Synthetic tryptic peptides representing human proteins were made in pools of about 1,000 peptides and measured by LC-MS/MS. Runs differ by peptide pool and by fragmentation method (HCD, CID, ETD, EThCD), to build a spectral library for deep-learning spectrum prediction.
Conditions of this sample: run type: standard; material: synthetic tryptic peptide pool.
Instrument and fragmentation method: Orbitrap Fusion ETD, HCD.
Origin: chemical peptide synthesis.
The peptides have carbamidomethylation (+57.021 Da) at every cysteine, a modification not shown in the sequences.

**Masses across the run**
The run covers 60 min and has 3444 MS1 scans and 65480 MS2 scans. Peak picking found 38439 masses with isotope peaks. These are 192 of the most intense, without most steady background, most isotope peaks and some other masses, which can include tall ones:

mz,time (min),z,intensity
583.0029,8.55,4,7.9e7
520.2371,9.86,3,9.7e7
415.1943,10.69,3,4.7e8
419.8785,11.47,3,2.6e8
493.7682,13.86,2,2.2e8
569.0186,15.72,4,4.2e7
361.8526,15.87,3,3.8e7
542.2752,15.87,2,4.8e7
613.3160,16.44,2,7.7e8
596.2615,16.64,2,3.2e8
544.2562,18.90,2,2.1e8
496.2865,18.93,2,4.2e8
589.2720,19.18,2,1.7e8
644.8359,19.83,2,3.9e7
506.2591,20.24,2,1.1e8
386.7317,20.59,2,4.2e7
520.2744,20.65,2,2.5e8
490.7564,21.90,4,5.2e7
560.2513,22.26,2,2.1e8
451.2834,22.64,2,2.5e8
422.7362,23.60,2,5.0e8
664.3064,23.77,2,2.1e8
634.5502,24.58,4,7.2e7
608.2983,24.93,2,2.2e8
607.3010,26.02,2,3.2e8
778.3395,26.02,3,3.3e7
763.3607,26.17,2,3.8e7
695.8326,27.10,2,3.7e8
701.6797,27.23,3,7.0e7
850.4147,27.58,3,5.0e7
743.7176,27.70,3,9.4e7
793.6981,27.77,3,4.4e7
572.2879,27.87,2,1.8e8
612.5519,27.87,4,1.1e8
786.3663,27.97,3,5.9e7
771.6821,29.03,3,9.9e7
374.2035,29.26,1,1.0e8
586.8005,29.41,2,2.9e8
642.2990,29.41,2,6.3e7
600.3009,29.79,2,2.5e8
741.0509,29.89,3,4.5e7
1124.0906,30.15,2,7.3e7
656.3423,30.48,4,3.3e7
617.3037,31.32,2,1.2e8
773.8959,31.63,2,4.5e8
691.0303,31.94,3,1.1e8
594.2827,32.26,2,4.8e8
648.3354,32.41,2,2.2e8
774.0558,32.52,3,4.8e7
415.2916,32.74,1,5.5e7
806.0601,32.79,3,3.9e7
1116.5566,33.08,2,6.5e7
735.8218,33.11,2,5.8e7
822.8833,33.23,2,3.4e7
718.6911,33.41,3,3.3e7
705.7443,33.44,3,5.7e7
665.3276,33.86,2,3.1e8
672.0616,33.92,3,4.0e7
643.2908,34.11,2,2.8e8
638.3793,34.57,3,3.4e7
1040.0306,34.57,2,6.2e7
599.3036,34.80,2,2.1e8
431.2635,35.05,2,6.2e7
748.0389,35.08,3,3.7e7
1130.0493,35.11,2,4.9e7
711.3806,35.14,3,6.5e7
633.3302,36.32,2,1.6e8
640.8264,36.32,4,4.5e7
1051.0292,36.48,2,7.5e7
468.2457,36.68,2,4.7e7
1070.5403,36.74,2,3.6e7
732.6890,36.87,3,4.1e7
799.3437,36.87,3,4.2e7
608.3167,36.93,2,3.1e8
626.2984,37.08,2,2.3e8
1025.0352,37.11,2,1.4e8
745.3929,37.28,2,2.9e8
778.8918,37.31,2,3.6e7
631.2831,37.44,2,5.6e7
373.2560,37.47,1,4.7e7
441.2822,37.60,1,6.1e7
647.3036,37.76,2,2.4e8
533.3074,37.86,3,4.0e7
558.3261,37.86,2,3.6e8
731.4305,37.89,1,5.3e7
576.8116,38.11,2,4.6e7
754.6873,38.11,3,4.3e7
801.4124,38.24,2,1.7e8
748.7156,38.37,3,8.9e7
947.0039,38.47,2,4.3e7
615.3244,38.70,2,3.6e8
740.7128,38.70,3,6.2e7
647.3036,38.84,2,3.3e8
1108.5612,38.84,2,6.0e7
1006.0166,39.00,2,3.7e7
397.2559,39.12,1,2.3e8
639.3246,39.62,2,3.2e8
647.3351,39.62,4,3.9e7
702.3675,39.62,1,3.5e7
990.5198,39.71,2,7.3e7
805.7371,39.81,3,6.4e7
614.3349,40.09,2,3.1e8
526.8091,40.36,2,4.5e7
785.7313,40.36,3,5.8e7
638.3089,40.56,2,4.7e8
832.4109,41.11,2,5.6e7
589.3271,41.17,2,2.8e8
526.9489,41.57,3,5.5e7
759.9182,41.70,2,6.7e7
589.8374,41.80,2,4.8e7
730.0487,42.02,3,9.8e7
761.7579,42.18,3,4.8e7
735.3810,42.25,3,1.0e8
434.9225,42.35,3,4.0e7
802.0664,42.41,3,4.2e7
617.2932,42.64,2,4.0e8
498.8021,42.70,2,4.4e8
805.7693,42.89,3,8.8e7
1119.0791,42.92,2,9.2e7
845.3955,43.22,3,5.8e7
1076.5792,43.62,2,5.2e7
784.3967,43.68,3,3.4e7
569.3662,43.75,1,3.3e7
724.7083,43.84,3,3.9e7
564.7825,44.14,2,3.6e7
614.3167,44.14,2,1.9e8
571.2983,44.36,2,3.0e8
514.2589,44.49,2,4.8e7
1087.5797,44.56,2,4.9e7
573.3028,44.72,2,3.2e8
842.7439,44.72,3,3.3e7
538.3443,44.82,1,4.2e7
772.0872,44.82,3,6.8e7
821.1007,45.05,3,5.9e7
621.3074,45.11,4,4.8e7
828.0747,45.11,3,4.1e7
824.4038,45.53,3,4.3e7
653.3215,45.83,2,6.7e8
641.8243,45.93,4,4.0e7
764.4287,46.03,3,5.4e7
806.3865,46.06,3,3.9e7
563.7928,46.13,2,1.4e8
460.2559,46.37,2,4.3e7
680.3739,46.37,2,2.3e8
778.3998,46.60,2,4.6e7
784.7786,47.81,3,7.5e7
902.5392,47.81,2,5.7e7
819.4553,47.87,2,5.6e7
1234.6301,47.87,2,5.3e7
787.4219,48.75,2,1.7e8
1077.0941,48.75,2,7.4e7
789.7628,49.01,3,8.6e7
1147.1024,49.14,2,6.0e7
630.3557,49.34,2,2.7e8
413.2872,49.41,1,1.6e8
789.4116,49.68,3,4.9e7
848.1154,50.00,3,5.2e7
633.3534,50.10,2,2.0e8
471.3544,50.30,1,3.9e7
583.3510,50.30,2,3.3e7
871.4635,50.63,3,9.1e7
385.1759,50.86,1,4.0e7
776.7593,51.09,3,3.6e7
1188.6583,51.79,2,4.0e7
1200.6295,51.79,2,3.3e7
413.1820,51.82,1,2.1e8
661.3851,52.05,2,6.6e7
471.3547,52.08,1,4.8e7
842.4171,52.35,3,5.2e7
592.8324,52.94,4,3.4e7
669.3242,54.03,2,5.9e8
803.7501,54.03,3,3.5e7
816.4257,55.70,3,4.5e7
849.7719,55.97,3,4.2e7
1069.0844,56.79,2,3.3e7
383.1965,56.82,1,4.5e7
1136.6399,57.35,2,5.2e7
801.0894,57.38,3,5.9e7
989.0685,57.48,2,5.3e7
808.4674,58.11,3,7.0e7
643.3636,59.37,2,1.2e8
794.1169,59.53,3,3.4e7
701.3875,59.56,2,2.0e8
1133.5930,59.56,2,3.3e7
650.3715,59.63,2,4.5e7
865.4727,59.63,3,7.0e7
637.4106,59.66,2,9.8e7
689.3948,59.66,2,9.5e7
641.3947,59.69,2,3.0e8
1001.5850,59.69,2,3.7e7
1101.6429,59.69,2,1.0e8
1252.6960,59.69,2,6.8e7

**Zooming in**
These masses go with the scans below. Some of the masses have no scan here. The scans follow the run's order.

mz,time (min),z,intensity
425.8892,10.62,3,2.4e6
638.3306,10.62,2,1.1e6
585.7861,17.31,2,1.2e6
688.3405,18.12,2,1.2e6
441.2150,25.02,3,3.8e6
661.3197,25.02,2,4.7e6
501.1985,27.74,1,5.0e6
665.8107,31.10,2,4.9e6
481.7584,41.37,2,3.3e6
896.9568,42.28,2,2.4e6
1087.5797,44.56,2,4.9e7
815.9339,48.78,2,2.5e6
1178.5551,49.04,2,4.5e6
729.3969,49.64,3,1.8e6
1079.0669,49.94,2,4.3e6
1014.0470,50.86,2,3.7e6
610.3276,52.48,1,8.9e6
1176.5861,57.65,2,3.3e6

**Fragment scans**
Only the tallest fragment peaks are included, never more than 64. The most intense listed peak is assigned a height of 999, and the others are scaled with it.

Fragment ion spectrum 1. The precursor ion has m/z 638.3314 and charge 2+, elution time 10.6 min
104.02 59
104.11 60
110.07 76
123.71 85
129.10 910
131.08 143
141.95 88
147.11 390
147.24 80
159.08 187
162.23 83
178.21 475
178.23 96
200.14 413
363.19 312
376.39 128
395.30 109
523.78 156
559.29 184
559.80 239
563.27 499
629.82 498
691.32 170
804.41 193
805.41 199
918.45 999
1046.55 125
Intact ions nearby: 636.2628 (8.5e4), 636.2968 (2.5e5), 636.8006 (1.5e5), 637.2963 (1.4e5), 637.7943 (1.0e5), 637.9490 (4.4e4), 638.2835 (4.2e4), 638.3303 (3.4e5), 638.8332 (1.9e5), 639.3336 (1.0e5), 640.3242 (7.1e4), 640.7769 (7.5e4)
Fragment assignments:
129.10 → y1-H2O
131.08 → a2
147.11 → y1
159.08 → b2
200.14 → int(AK)
363.19 → y3
523.78 → y9^2
559.29 → y10^2
559.80 → y10^2 13C
563.27 → y5
629.82 → prec-NH3^2
691.32 → y6
804.41 → y7
805.41 → y7 13C
918.45 → y8
1046.55 → y9
Top hit: SAAKNLQAESEK (confident, 99%)

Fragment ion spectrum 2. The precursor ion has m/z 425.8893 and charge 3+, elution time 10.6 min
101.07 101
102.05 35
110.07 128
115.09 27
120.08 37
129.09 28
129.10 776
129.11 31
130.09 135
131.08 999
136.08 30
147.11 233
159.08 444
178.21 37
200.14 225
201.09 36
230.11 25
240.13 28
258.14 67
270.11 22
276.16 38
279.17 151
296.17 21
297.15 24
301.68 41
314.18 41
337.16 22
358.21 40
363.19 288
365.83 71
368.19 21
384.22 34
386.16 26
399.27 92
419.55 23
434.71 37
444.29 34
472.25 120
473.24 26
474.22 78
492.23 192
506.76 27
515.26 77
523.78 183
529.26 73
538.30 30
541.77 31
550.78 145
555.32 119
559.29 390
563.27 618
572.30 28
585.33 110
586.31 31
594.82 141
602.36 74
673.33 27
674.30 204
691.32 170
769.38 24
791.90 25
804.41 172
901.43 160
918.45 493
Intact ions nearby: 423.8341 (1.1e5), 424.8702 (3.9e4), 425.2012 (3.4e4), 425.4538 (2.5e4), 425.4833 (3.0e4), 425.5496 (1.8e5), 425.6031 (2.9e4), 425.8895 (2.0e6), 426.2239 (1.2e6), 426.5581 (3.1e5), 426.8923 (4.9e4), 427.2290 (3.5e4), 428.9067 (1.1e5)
Same neutral mass as scan 1, at another charge and at about the same time. Recurring here: scan 1's y1, y3, y5, y6, y7, y8, y9^2 and y10^2.
Fragment assignments:
101.07 → immonium Q
102.05 → immonium E
129.10 → y1-H2O
130.09 → y1-NH3
131.08 → a2
147.11 → y1
159.08 → b2
200.14 → int(AK)
201.09 → int(AE)
230.11 → b3
258.14 → y2-H2O
276.16 → y2
314.18 → int(AKN)
337.16 → y6-H2O^2
358.21 → b4
363.19 → y3
472.25 → b5
473.24 → b5 13C
474.22 → y4-H2O
492.23 → y4
515.26 → y9-NH3^2
523.78 → y9^2
550.78 → y10-NH3^2
559.29 → y10^2
563.27 → y5
585.33 → b6
586.31 → y11-NH3^2
594.82 → y11^2
674.30 → y6-NH3
691.32 → y6
804.41 → y7
901.43 → y8-NH3
918.45 → y8
Top hit: SAAKNLQAESEK (confident, 99%)

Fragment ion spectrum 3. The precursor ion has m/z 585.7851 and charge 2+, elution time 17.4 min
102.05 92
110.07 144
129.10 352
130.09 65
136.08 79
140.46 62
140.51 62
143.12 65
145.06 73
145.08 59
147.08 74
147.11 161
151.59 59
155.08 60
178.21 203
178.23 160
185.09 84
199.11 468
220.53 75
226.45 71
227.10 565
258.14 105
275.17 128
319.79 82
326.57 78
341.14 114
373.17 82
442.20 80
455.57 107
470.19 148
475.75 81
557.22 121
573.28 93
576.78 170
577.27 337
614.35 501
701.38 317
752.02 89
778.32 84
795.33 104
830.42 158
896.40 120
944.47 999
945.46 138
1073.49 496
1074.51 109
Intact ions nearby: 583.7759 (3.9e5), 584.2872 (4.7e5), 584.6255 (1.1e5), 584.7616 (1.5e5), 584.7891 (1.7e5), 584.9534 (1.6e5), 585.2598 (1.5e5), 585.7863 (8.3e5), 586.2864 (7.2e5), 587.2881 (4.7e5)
Fragment assignments:
102.05 → immonium E
129.10 → y1-H2O
130.09 → y1-NH3
147.11 → y1
185.09 → int(SP)
199.11 → a2
227.10 → b2
258.14 → y2-NH3
275.17 → y2
341.14 → b3
442.20 → a4
470.19 → b4
557.22 → b5
576.78 → prec-H2O^2
577.27 → prec-NH3^2
614.35 → y5
701.38 → y6
830.42 → y7
896.40 → b8
944.47 → y8
945.46 → y8 13C
Top hit: PENESPLEQK (confident, 99%)

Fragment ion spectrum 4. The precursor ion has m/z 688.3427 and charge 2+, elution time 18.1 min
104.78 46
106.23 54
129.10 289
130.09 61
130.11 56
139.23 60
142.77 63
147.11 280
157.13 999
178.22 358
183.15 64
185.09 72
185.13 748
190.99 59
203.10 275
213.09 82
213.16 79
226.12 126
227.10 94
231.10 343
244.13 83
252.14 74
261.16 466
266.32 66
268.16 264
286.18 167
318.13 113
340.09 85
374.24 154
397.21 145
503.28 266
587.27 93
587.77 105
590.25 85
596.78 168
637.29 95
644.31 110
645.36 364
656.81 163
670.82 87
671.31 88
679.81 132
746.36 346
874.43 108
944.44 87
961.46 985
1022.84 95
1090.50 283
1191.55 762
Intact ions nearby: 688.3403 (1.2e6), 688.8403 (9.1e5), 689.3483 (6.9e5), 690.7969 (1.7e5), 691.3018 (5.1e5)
Fragment assignments:
129.10 → y1-H2O
130.09 → y1-NH3
147.11 → y1
157.13 → a2
185.13 → b2
203.10 → int(TE-CO)
213.09 → int(TE-H2O)
231.10 → int(TE)
244.13 → y2-NH3
261.16 → y2
268.16 → b3-H2O
286.18 → b3
318.13 → int(TES)
374.24 → y3
397.21 → b4-H2O
503.28 → y4
587.27 → y10-H2O^2
587.77 → y10-H2O^2 13C
644.31 → y11-NH3^2
746.36 → y6
874.43 → y7
944.44 → y8-NH3
961.46 → y8
1090.50 → y9
1191.55 → y10
Top hit: ALTESQNEELNK (fairly confident, 90%)

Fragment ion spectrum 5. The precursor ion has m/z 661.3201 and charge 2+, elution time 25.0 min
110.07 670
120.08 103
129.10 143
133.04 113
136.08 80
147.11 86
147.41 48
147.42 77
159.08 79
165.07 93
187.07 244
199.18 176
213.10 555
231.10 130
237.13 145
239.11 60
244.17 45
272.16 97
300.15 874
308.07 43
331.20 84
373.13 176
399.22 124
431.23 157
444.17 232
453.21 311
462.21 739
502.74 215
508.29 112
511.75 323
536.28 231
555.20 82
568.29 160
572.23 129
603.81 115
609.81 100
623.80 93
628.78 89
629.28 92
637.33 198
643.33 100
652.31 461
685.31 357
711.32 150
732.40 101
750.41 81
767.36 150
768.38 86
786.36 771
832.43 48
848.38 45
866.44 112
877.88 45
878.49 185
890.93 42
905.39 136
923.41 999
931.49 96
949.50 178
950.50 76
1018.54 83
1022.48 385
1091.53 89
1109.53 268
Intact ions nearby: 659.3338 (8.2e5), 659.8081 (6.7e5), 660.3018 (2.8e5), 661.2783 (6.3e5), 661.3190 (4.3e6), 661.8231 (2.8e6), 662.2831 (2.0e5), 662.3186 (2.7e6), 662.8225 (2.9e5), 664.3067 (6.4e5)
Fragment assignments:
110.07 → immonium H
133.04 → immonium C(cam)
159.08 → a2
187.07 → b2
213.10 → y2
237.13 → int(VH)
239.11 → int(HT)
272.16 → a3
300.15 → b3
373.13 → y3
399.22 → b4
444.17 → y4
453.21 → y8-H2O^2
462.21 → y8^2
502.74 → y9-H2O^2
508.29 → a5
511.75 → y9^2
536.28 → b5
555.20 → y5-NH3
568.29 → y10^2
572.23 → y5
603.81 → y11^2
623.80 → b11^2
637.33 → b6
652.31 → prec-H2O^2
685.31 → y6
732.40 → b7-H2O
750.41 → b7
786.36 → y7
923.41 → y8
931.49 → b9-H2O
949.50 → b9
950.50 → b9 13C
1022.48 → y9
1091.53 → b10-H2O
1109.53 → b10
Top hit: DAIVHTLQACHG (confident, 99%)

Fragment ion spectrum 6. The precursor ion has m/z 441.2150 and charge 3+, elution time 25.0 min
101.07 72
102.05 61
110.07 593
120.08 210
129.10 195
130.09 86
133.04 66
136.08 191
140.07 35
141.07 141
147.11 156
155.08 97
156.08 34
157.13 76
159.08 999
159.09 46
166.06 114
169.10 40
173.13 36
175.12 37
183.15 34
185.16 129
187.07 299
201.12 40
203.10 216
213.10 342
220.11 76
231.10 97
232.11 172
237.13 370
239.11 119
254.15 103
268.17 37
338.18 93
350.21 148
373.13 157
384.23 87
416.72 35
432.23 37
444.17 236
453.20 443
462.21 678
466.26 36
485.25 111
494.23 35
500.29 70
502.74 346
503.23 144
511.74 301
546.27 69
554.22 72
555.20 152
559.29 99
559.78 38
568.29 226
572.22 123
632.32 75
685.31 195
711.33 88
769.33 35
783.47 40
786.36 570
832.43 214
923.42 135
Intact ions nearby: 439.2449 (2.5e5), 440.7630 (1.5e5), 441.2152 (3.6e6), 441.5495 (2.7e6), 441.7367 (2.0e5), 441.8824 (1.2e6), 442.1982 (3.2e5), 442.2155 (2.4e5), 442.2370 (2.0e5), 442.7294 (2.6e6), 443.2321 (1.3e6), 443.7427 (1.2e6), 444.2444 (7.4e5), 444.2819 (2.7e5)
The same neutral mass as scan 5, in a different charge state and at about the same time. Recurring here: that scan's y4, y5, y6, y7, y8, y8^2, y9^2 and y10^2.
Fragment assignments:
101.07 → immonium Q
110.07 → immonium H
133.04 → immonium C(cam)
159.08 → a2
187.07 → b2
213.10 → y2
237.13 → int(VH)
239.11 → int(HT)
338.18 → int(VHT)
350.21 → int(IVH)
373.13 → y3
444.17 → y4
453.20 → y8-H2O^2
462.21 → y8^2
466.26 → b9-H2O^2
502.74 → y9-H2O^2
503.23 → y9-NH3^2
511.74 → y9^2
546.27 → b10-H2O^2
555.20 → y5-NH3
559.29 → y10-H2O^2
559.78 → y10-NH3^2
568.29 → y10^2
572.22 → y5
685.31 → y6
769.33 → y7-NH3
786.36 → y7
923.42 → y8
Top hit: DAIVHTLQACHG (confident, 99%)

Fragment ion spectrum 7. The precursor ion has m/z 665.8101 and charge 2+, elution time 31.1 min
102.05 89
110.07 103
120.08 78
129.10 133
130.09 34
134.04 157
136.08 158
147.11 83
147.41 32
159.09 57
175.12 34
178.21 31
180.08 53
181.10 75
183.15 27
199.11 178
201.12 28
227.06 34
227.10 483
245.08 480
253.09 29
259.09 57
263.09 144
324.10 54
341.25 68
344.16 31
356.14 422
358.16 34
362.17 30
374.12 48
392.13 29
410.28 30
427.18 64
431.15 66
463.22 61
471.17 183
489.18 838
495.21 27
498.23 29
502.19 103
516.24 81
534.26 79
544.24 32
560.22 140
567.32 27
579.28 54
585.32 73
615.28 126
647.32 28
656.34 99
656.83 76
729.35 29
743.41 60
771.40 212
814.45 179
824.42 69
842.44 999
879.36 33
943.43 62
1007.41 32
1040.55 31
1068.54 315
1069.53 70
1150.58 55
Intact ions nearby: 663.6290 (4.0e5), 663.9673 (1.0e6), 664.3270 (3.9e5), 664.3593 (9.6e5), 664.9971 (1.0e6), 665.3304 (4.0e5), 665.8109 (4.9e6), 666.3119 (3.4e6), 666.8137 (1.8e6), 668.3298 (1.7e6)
Fragment assignments:
102.05 → immonium E
134.04 → y1
159.09 → immonium W
199.11 → int(PE-CO)
227.10 → int(PE)
245.08 → y2-H2O
259.09 → int(EE)
263.09 → y2
341.25 → b3
356.14 → int(PEE)
358.16 → int(IDE)
374.12 → y3-H2O
392.13 → y3
427.18 → int(APEE)
431.15 → int(DEW)
471.17 → y4-H2O
489.18 → y4
502.19 → int(DEWA)
544.24 → int(IDEW)
560.22 → y5
567.32 → b5-H2O
585.32 → b5
743.41 → a6
771.40 → b6
814.45 → a7
824.42 → b7-H2O
842.44 → b7
1040.55 → a9
1068.54 → b9
1069.53 → b9 13C
Top hit: KVIDEWAPEED (confident, 99%)

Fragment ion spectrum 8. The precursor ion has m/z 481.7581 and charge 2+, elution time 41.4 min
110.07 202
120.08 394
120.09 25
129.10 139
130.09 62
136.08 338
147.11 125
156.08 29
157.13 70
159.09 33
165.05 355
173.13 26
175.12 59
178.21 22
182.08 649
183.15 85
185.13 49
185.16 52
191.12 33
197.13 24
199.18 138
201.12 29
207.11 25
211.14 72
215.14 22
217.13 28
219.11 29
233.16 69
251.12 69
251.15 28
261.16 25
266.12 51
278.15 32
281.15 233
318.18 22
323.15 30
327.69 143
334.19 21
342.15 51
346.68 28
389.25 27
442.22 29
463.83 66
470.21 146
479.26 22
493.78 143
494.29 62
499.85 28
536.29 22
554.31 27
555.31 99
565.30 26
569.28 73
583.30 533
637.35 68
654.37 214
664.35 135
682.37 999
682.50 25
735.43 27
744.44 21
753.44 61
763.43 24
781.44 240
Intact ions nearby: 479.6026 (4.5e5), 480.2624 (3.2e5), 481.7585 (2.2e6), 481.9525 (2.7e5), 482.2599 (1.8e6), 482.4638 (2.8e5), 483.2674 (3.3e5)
Fragment assignments:
110.07 → immonium H
120.08 → immonium F
136.08 → immonium Y
182.08 → y1
233.16 → int(FL-CO)
261.16 → int(FL)
266.12 → b3
281.15 → y2
318.18 → int(GFL)
323.15 → b4
342.15 → int(HGF)
442.22 → a5
470.21 → b5
555.31 → a6
583.30 → b6
654.37 → a7
664.35 → b7-H2O
682.37 → b7
753.44 → a8
763.43 → b8-H2O
781.44 → b8
Top hit: GAHGFLVVY (confident, 99%)

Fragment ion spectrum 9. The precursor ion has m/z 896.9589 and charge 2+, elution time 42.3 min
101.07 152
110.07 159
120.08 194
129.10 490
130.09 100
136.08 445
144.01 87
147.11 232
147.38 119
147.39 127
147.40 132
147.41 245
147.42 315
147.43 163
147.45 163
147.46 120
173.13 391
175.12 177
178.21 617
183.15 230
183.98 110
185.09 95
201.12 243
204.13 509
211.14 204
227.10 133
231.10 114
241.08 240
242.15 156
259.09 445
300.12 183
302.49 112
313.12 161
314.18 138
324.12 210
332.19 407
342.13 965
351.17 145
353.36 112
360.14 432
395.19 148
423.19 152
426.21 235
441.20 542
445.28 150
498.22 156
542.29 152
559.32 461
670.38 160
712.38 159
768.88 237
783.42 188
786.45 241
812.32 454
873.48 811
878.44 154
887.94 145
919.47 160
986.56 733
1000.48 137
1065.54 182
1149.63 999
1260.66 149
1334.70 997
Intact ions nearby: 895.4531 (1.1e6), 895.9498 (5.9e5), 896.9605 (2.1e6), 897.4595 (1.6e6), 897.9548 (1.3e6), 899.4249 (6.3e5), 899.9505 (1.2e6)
Fragment assignments:
101.07 → immonium Q
129.10 → y1-H2O
130.09 → y1-NH3
136.08 → immonium Y
147.11 → y1
173.13 → int(TV-CO)
201.12 → int(TV)
204.13 → y2
231.10 → a2
241.08 → b2-H2O
242.15 → int(LQ)
259.09 → b2
314.18 → y3-H2O
332.19 → y3
342.13 → b3-H2O
360.14 → b3
441.20 → b4-H2O
445.28 → y4
498.22 → b5-H2O
542.29 → y5-NH3
559.32 → y5
786.45 → y7
873.48 → y8
887.94 → prec-H2O^2
986.56 → y9
1149.63 → y10
1260.66 → y11-NH3
1334.70 → y12
Top hit: EETVGQYLSNINLQGK (confident, 99%)

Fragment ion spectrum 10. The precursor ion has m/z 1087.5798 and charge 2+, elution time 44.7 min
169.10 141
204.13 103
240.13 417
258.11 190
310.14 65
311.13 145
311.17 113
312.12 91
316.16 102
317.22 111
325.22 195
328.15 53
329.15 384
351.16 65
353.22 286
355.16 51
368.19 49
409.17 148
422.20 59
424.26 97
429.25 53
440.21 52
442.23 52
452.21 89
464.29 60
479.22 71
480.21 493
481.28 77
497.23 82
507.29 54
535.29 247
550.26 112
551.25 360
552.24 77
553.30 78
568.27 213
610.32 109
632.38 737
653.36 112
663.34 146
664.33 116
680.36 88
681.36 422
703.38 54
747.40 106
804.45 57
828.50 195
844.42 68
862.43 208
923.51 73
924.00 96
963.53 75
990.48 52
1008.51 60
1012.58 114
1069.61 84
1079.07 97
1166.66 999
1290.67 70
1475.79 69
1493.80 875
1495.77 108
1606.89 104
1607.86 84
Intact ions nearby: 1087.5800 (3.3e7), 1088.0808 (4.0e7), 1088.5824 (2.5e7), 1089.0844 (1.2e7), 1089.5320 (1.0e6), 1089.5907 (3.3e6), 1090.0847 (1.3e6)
Fragment assignments:
169.10 → int(AP)
204.13 → y2
240.13 → int(APA)
258.11 → b2
310.14 → int(PTE-H2O)
311.13 → b3-H2O
311.17 → int(APAA)
312.12 → b3-NH3
316.16 → int(PAF)
317.22 → y3
328.15 → int(PTE)
329.15 → b3
353.22 → int(PAAL)
409.17 → b4-NH3
429.25 → int(PAFL)
464.29 → y4
479.22 → b5-H2O
480.21 → b5-NH3
497.23 → b5
535.29 → int(PGPSPV)
550.26 → b6-H2O
551.25 → b6-NH3
552.24 → b6-NH3 13C
568.27 → b6
632.38 → y6
653.36 → a7
663.34 → b7-H2O
664.33 → b7-NH3
681.36 → b7
747.40 → y15^2
828.50 → y8
862.43 → b9-NH3
923.51 → y19^2
924.00 → y19^2 13C
990.48 → b10-H2O
1012.58 → y10
1069.61 → y11
1079.07 → prec-NH3^2
1166.66 → y12
1475.79 → y15-H2O
1493.80 → y15
1606.89 → y16
Top hit: QEAPAALPTEPGPSPVPAFLGK (confident, 99%)

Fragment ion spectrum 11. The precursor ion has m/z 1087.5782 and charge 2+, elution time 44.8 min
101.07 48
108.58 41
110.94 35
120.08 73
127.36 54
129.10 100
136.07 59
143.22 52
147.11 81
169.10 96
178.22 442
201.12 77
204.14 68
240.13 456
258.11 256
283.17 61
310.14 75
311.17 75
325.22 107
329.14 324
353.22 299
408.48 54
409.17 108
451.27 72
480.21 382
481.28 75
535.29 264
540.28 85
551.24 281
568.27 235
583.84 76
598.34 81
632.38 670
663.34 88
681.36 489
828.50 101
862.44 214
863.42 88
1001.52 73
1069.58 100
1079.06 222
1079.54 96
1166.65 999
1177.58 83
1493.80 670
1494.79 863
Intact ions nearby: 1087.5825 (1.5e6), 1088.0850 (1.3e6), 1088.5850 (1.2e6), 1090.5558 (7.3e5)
Same precursor as scan 10 and at about the same time. The peaks in common include scan 10's b3, b6, b7, y2, y6, y8, y12 and y15.
Fragment assignments:
101.07 → a1
120.08 → immonium F
129.10 → y1-H2O
147.11 → y1
169.10 → int(AP)
204.14 → y2
240.13 → int(APA)
258.11 → b2
311.17 → int(APAA)
329.14 → b3
353.22 → int(PAAL)
409.17 → b4-NH3
480.21 → b5-NH3
535.29 → int(PGPSPV)
540.28 → a6
551.24 → b6-NH3
568.27 → b6
583.84 → y12^2
632.38 → y6
663.34 → b7-H2O
681.36 → b7
828.50 → y8
862.44 → b9-NH3
1069.58 → y11
1079.06 → prec-NH3^2
1079.54 → prec-NH3^2 13C
1166.65 → y12
1493.80 → y15
1494.79 → y15 13C
Top hit: QEAPAALPTEPGPSPVPAFLGK (fairly confident, 90%)

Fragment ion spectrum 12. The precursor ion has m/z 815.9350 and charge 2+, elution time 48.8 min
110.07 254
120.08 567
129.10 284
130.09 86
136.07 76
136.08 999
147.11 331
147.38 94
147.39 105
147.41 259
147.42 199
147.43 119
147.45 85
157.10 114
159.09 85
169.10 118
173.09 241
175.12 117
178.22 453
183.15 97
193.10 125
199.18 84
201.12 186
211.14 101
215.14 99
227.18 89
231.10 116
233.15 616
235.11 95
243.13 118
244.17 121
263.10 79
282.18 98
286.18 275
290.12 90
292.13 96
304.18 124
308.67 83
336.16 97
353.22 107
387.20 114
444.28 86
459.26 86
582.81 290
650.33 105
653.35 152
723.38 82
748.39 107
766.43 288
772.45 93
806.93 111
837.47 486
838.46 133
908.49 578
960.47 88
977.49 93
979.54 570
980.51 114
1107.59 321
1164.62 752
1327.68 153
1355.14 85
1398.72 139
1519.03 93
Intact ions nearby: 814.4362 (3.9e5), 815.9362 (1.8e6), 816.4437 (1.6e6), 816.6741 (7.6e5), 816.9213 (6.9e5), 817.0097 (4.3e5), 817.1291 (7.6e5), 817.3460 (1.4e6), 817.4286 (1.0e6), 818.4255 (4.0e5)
Fragment assignments:
110.07 → immonium H
136.08 → immonium Y
173.09 → int(AT)
199.18 → int(LL-CO)
215.14 → y2-H2O
227.18 → int(LL)
233.15 → y2
235.11 → int(YA)
286.18 → y3-H2O
290.12 → b3
292.13 → int(GYA)
304.18 → y3
336.16 → int(YAT)
582.81 → b12^2
653.35 → b6
723.38 → y7
766.43 → b7
806.93 → prec-H2O^2
837.47 → b8
838.46 → b8 13C
908.49 → b9
979.54 → b10
1107.59 → b11
1164.62 → b12
1327.68 → b13
1398.72 → b14
Top hit: GMTLLHLAAAQGYATL (confident, 99%)

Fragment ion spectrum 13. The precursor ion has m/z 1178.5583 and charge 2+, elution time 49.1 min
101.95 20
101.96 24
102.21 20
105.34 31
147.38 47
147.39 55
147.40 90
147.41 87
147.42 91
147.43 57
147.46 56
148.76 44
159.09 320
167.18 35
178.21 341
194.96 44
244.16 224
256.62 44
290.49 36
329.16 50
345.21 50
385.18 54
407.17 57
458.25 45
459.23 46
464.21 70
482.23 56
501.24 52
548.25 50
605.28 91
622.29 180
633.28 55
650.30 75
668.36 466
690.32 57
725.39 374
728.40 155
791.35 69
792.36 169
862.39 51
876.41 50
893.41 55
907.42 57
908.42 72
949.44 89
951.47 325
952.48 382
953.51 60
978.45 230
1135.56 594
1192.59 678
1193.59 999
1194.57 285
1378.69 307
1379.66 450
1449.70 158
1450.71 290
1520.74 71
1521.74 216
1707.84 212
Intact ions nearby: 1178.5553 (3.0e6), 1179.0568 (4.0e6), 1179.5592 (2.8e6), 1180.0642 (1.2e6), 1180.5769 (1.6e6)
Fragment assignments:
159.09 → immonium W
244.16 → y2
329.16 → int(WAA)
345.21 → y3
407.17 → b3
622.29 → a6
650.30 → b6
668.36 → y6
725.39 → y7
907.42 → b8
951.47 → y9
952.48 → y9 13C
978.45 → b9
1135.56 → y11
1192.59 → y12
1193.59 → y12 13C
1194.57 → y12 13C2
1378.69 → y13
1449.70 → y14
1520.74 → y15
Top hit: YGWSGVWAAWGPSPEGPPETPK (confident, 99%)

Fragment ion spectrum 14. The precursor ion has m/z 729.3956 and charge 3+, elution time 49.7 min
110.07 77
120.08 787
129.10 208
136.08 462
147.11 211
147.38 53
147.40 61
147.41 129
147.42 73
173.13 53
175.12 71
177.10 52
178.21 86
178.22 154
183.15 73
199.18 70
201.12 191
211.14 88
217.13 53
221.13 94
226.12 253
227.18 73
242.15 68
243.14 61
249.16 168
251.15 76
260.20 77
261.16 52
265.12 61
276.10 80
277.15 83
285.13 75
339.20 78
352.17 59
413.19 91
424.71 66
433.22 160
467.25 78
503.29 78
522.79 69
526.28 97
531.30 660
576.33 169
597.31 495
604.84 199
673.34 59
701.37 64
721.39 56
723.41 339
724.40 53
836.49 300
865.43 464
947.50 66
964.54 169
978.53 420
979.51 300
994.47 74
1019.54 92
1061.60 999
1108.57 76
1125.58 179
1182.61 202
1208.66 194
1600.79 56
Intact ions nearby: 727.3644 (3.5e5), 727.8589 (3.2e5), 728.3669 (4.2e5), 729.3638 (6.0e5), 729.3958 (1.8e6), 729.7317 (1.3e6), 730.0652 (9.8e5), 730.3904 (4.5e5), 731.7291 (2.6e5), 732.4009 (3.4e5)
Fragment assignments:
110.07 → immonium H
120.08 → immonium F
129.10 → y1-H2O
147.11 → y1
226.12 → int(PQ)
242.15 → int(QL)
260.20 → y2
261.16 → int(IF)
285.13 → b2
339.20 → int(PQL)
413.19 → b3
424.71 → b8-NH3^2
433.22 → b8^2
522.79 → y9-NH3^2
526.28 → b4
531.30 → y9^2
576.33 → y5
597.31 → b5
604.84 → y10^2
723.41 → y6
836.49 → y7
865.43 → b8
947.50 → y8-NH3
964.54 → y8
978.53 → b9
1061.60 → y9
1108.57 → b10-NH3
1125.58 → b10
1208.66 → y10
Top hit: FHQLAPNGIFPQLFQSTIK (confident, 99%)

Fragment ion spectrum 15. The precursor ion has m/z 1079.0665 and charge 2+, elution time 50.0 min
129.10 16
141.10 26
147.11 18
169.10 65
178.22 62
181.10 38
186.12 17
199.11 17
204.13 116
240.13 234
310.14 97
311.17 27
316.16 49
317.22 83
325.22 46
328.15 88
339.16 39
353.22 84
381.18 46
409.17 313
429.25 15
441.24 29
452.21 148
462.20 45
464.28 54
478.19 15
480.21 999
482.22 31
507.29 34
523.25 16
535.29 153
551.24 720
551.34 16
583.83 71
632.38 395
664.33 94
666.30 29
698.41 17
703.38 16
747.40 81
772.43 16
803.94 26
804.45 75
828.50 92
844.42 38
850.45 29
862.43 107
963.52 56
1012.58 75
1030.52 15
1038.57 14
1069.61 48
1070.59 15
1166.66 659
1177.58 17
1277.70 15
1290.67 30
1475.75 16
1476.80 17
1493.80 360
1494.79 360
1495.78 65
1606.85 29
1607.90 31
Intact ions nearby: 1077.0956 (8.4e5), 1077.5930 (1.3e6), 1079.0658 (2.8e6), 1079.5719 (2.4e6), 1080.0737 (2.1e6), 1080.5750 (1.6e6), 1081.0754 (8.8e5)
Against scan 11, this peptide measures about 17.02 Da lighter. The peaks in common include that scan's y1, y2, y6, y8, y12, y12^2 and y15. Shifted by that mass: that scan's b6 to 551.24, b7 to 664.33.
Fragment assignments:
129.10 → y1-H2O
141.10 → int(AP-CO)
147.11 → y1
169.10 → int(AP)
181.10 → int(PT-H2O)
186.12 → y2-H2O
199.11 → int(PT)
204.13 → y2
240.13 → int(APA)
310.14 → int(PTE-H2O)
311.17 → int(APAA)
316.16 → int(PAF)
317.22 → y3
328.15 → int(PTE)
339.16 → int(PGPS)
353.22 → int(PAAL)
381.18 → a4
409.17 → b4
429.25 → int(PAFL)
441.24 → int(LPTE)
452.21 → a5
462.20 → b5-H2O
464.28 → y4
480.21 → b5
482.22 → int(PTEPG)
523.25 → a6
535.29 → int(PGPSPV)
551.24 → b6
583.83 → y12^2
632.38 → y6
664.33 → b7
747.40 → y15^2
803.94 → y16^2
828.50 → y8
844.42 → b9-H2O
862.43 → b9
1012.58 → y10
1069.61 → y11
1166.66 → y12
1493.80 → y15
1494.79 → y15 13C
1495.78 → y15 13C2
Top hit: [Gln->pyro-Glu]-QEAPAALPTEPGPSPVPAFLGK (confident, 98%)

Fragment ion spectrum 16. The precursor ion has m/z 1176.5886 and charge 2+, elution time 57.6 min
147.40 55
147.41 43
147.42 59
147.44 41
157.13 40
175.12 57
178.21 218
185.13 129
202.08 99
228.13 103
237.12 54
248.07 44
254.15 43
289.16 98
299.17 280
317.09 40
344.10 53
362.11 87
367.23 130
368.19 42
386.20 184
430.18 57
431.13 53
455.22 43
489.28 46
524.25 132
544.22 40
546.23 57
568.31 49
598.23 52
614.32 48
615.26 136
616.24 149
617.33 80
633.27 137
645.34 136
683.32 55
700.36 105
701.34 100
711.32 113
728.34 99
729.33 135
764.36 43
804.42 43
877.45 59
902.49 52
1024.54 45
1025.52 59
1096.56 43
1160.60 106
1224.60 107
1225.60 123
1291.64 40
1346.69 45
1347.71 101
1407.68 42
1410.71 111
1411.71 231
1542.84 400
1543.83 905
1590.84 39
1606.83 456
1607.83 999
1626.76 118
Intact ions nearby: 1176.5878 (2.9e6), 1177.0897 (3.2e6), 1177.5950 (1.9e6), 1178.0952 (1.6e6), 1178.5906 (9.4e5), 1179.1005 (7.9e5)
Fragment assignments:
157.13 → a2
175.12 → y1
185.13 → b2
299.17 → b3
344.10 → int(NSC-H2O)
362.11 → int(NSC)
368.19 → b4-H2O
386.20 → b4
489.28 → y5
546.23 → b5
615.26 → b6-H2O
616.24 → b6-NH3
617.33 → y6
633.27 → b6
700.36 → y7-CH4SO
728.34 → b7-H2O
729.33 → b7-NH3
764.36 → y7
877.45 → y8
1160.60 → y11-CH4SO
1224.60 → y11
1225.60 → y11 13C
1346.69 → y13-CH4SO
1410.71 → y13
1542.84 → y15-CH4SO
1606.83 → y15
Top hit: ALNSCSIPVSVEAFLM[Oxidation]QASGVR (confident, 99%)

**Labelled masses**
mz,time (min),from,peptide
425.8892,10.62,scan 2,SAAKNLQAESEK
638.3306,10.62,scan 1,SAAKNLQAESEK
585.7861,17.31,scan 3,PENESPLEQK
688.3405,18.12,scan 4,ALTESQNEELNK
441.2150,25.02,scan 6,DAIVHTLQACHG
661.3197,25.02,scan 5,DAIVHTLQACHG
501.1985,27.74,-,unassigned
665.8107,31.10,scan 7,KVIDEWAPEED
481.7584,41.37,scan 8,GAHGFLVVY
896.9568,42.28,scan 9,EETVGQYLSNINLQGK
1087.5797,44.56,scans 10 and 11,QEAPAALPTEPGPSPVPAFLGK
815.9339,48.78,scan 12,GMTLLHLAAAQGYATL
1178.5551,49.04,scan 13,YGWSGVWAAWGPSPEGPPETPK
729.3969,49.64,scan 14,FHQLAPNGIFPQLFQSTIK
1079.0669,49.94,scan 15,[Gln->pyro-Glu]-QEAPAALPTEPGPSPVPAFLGK
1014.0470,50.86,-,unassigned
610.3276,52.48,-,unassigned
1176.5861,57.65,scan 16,ALNSCSIPVSVEAFLM[Oxidation]QASGVR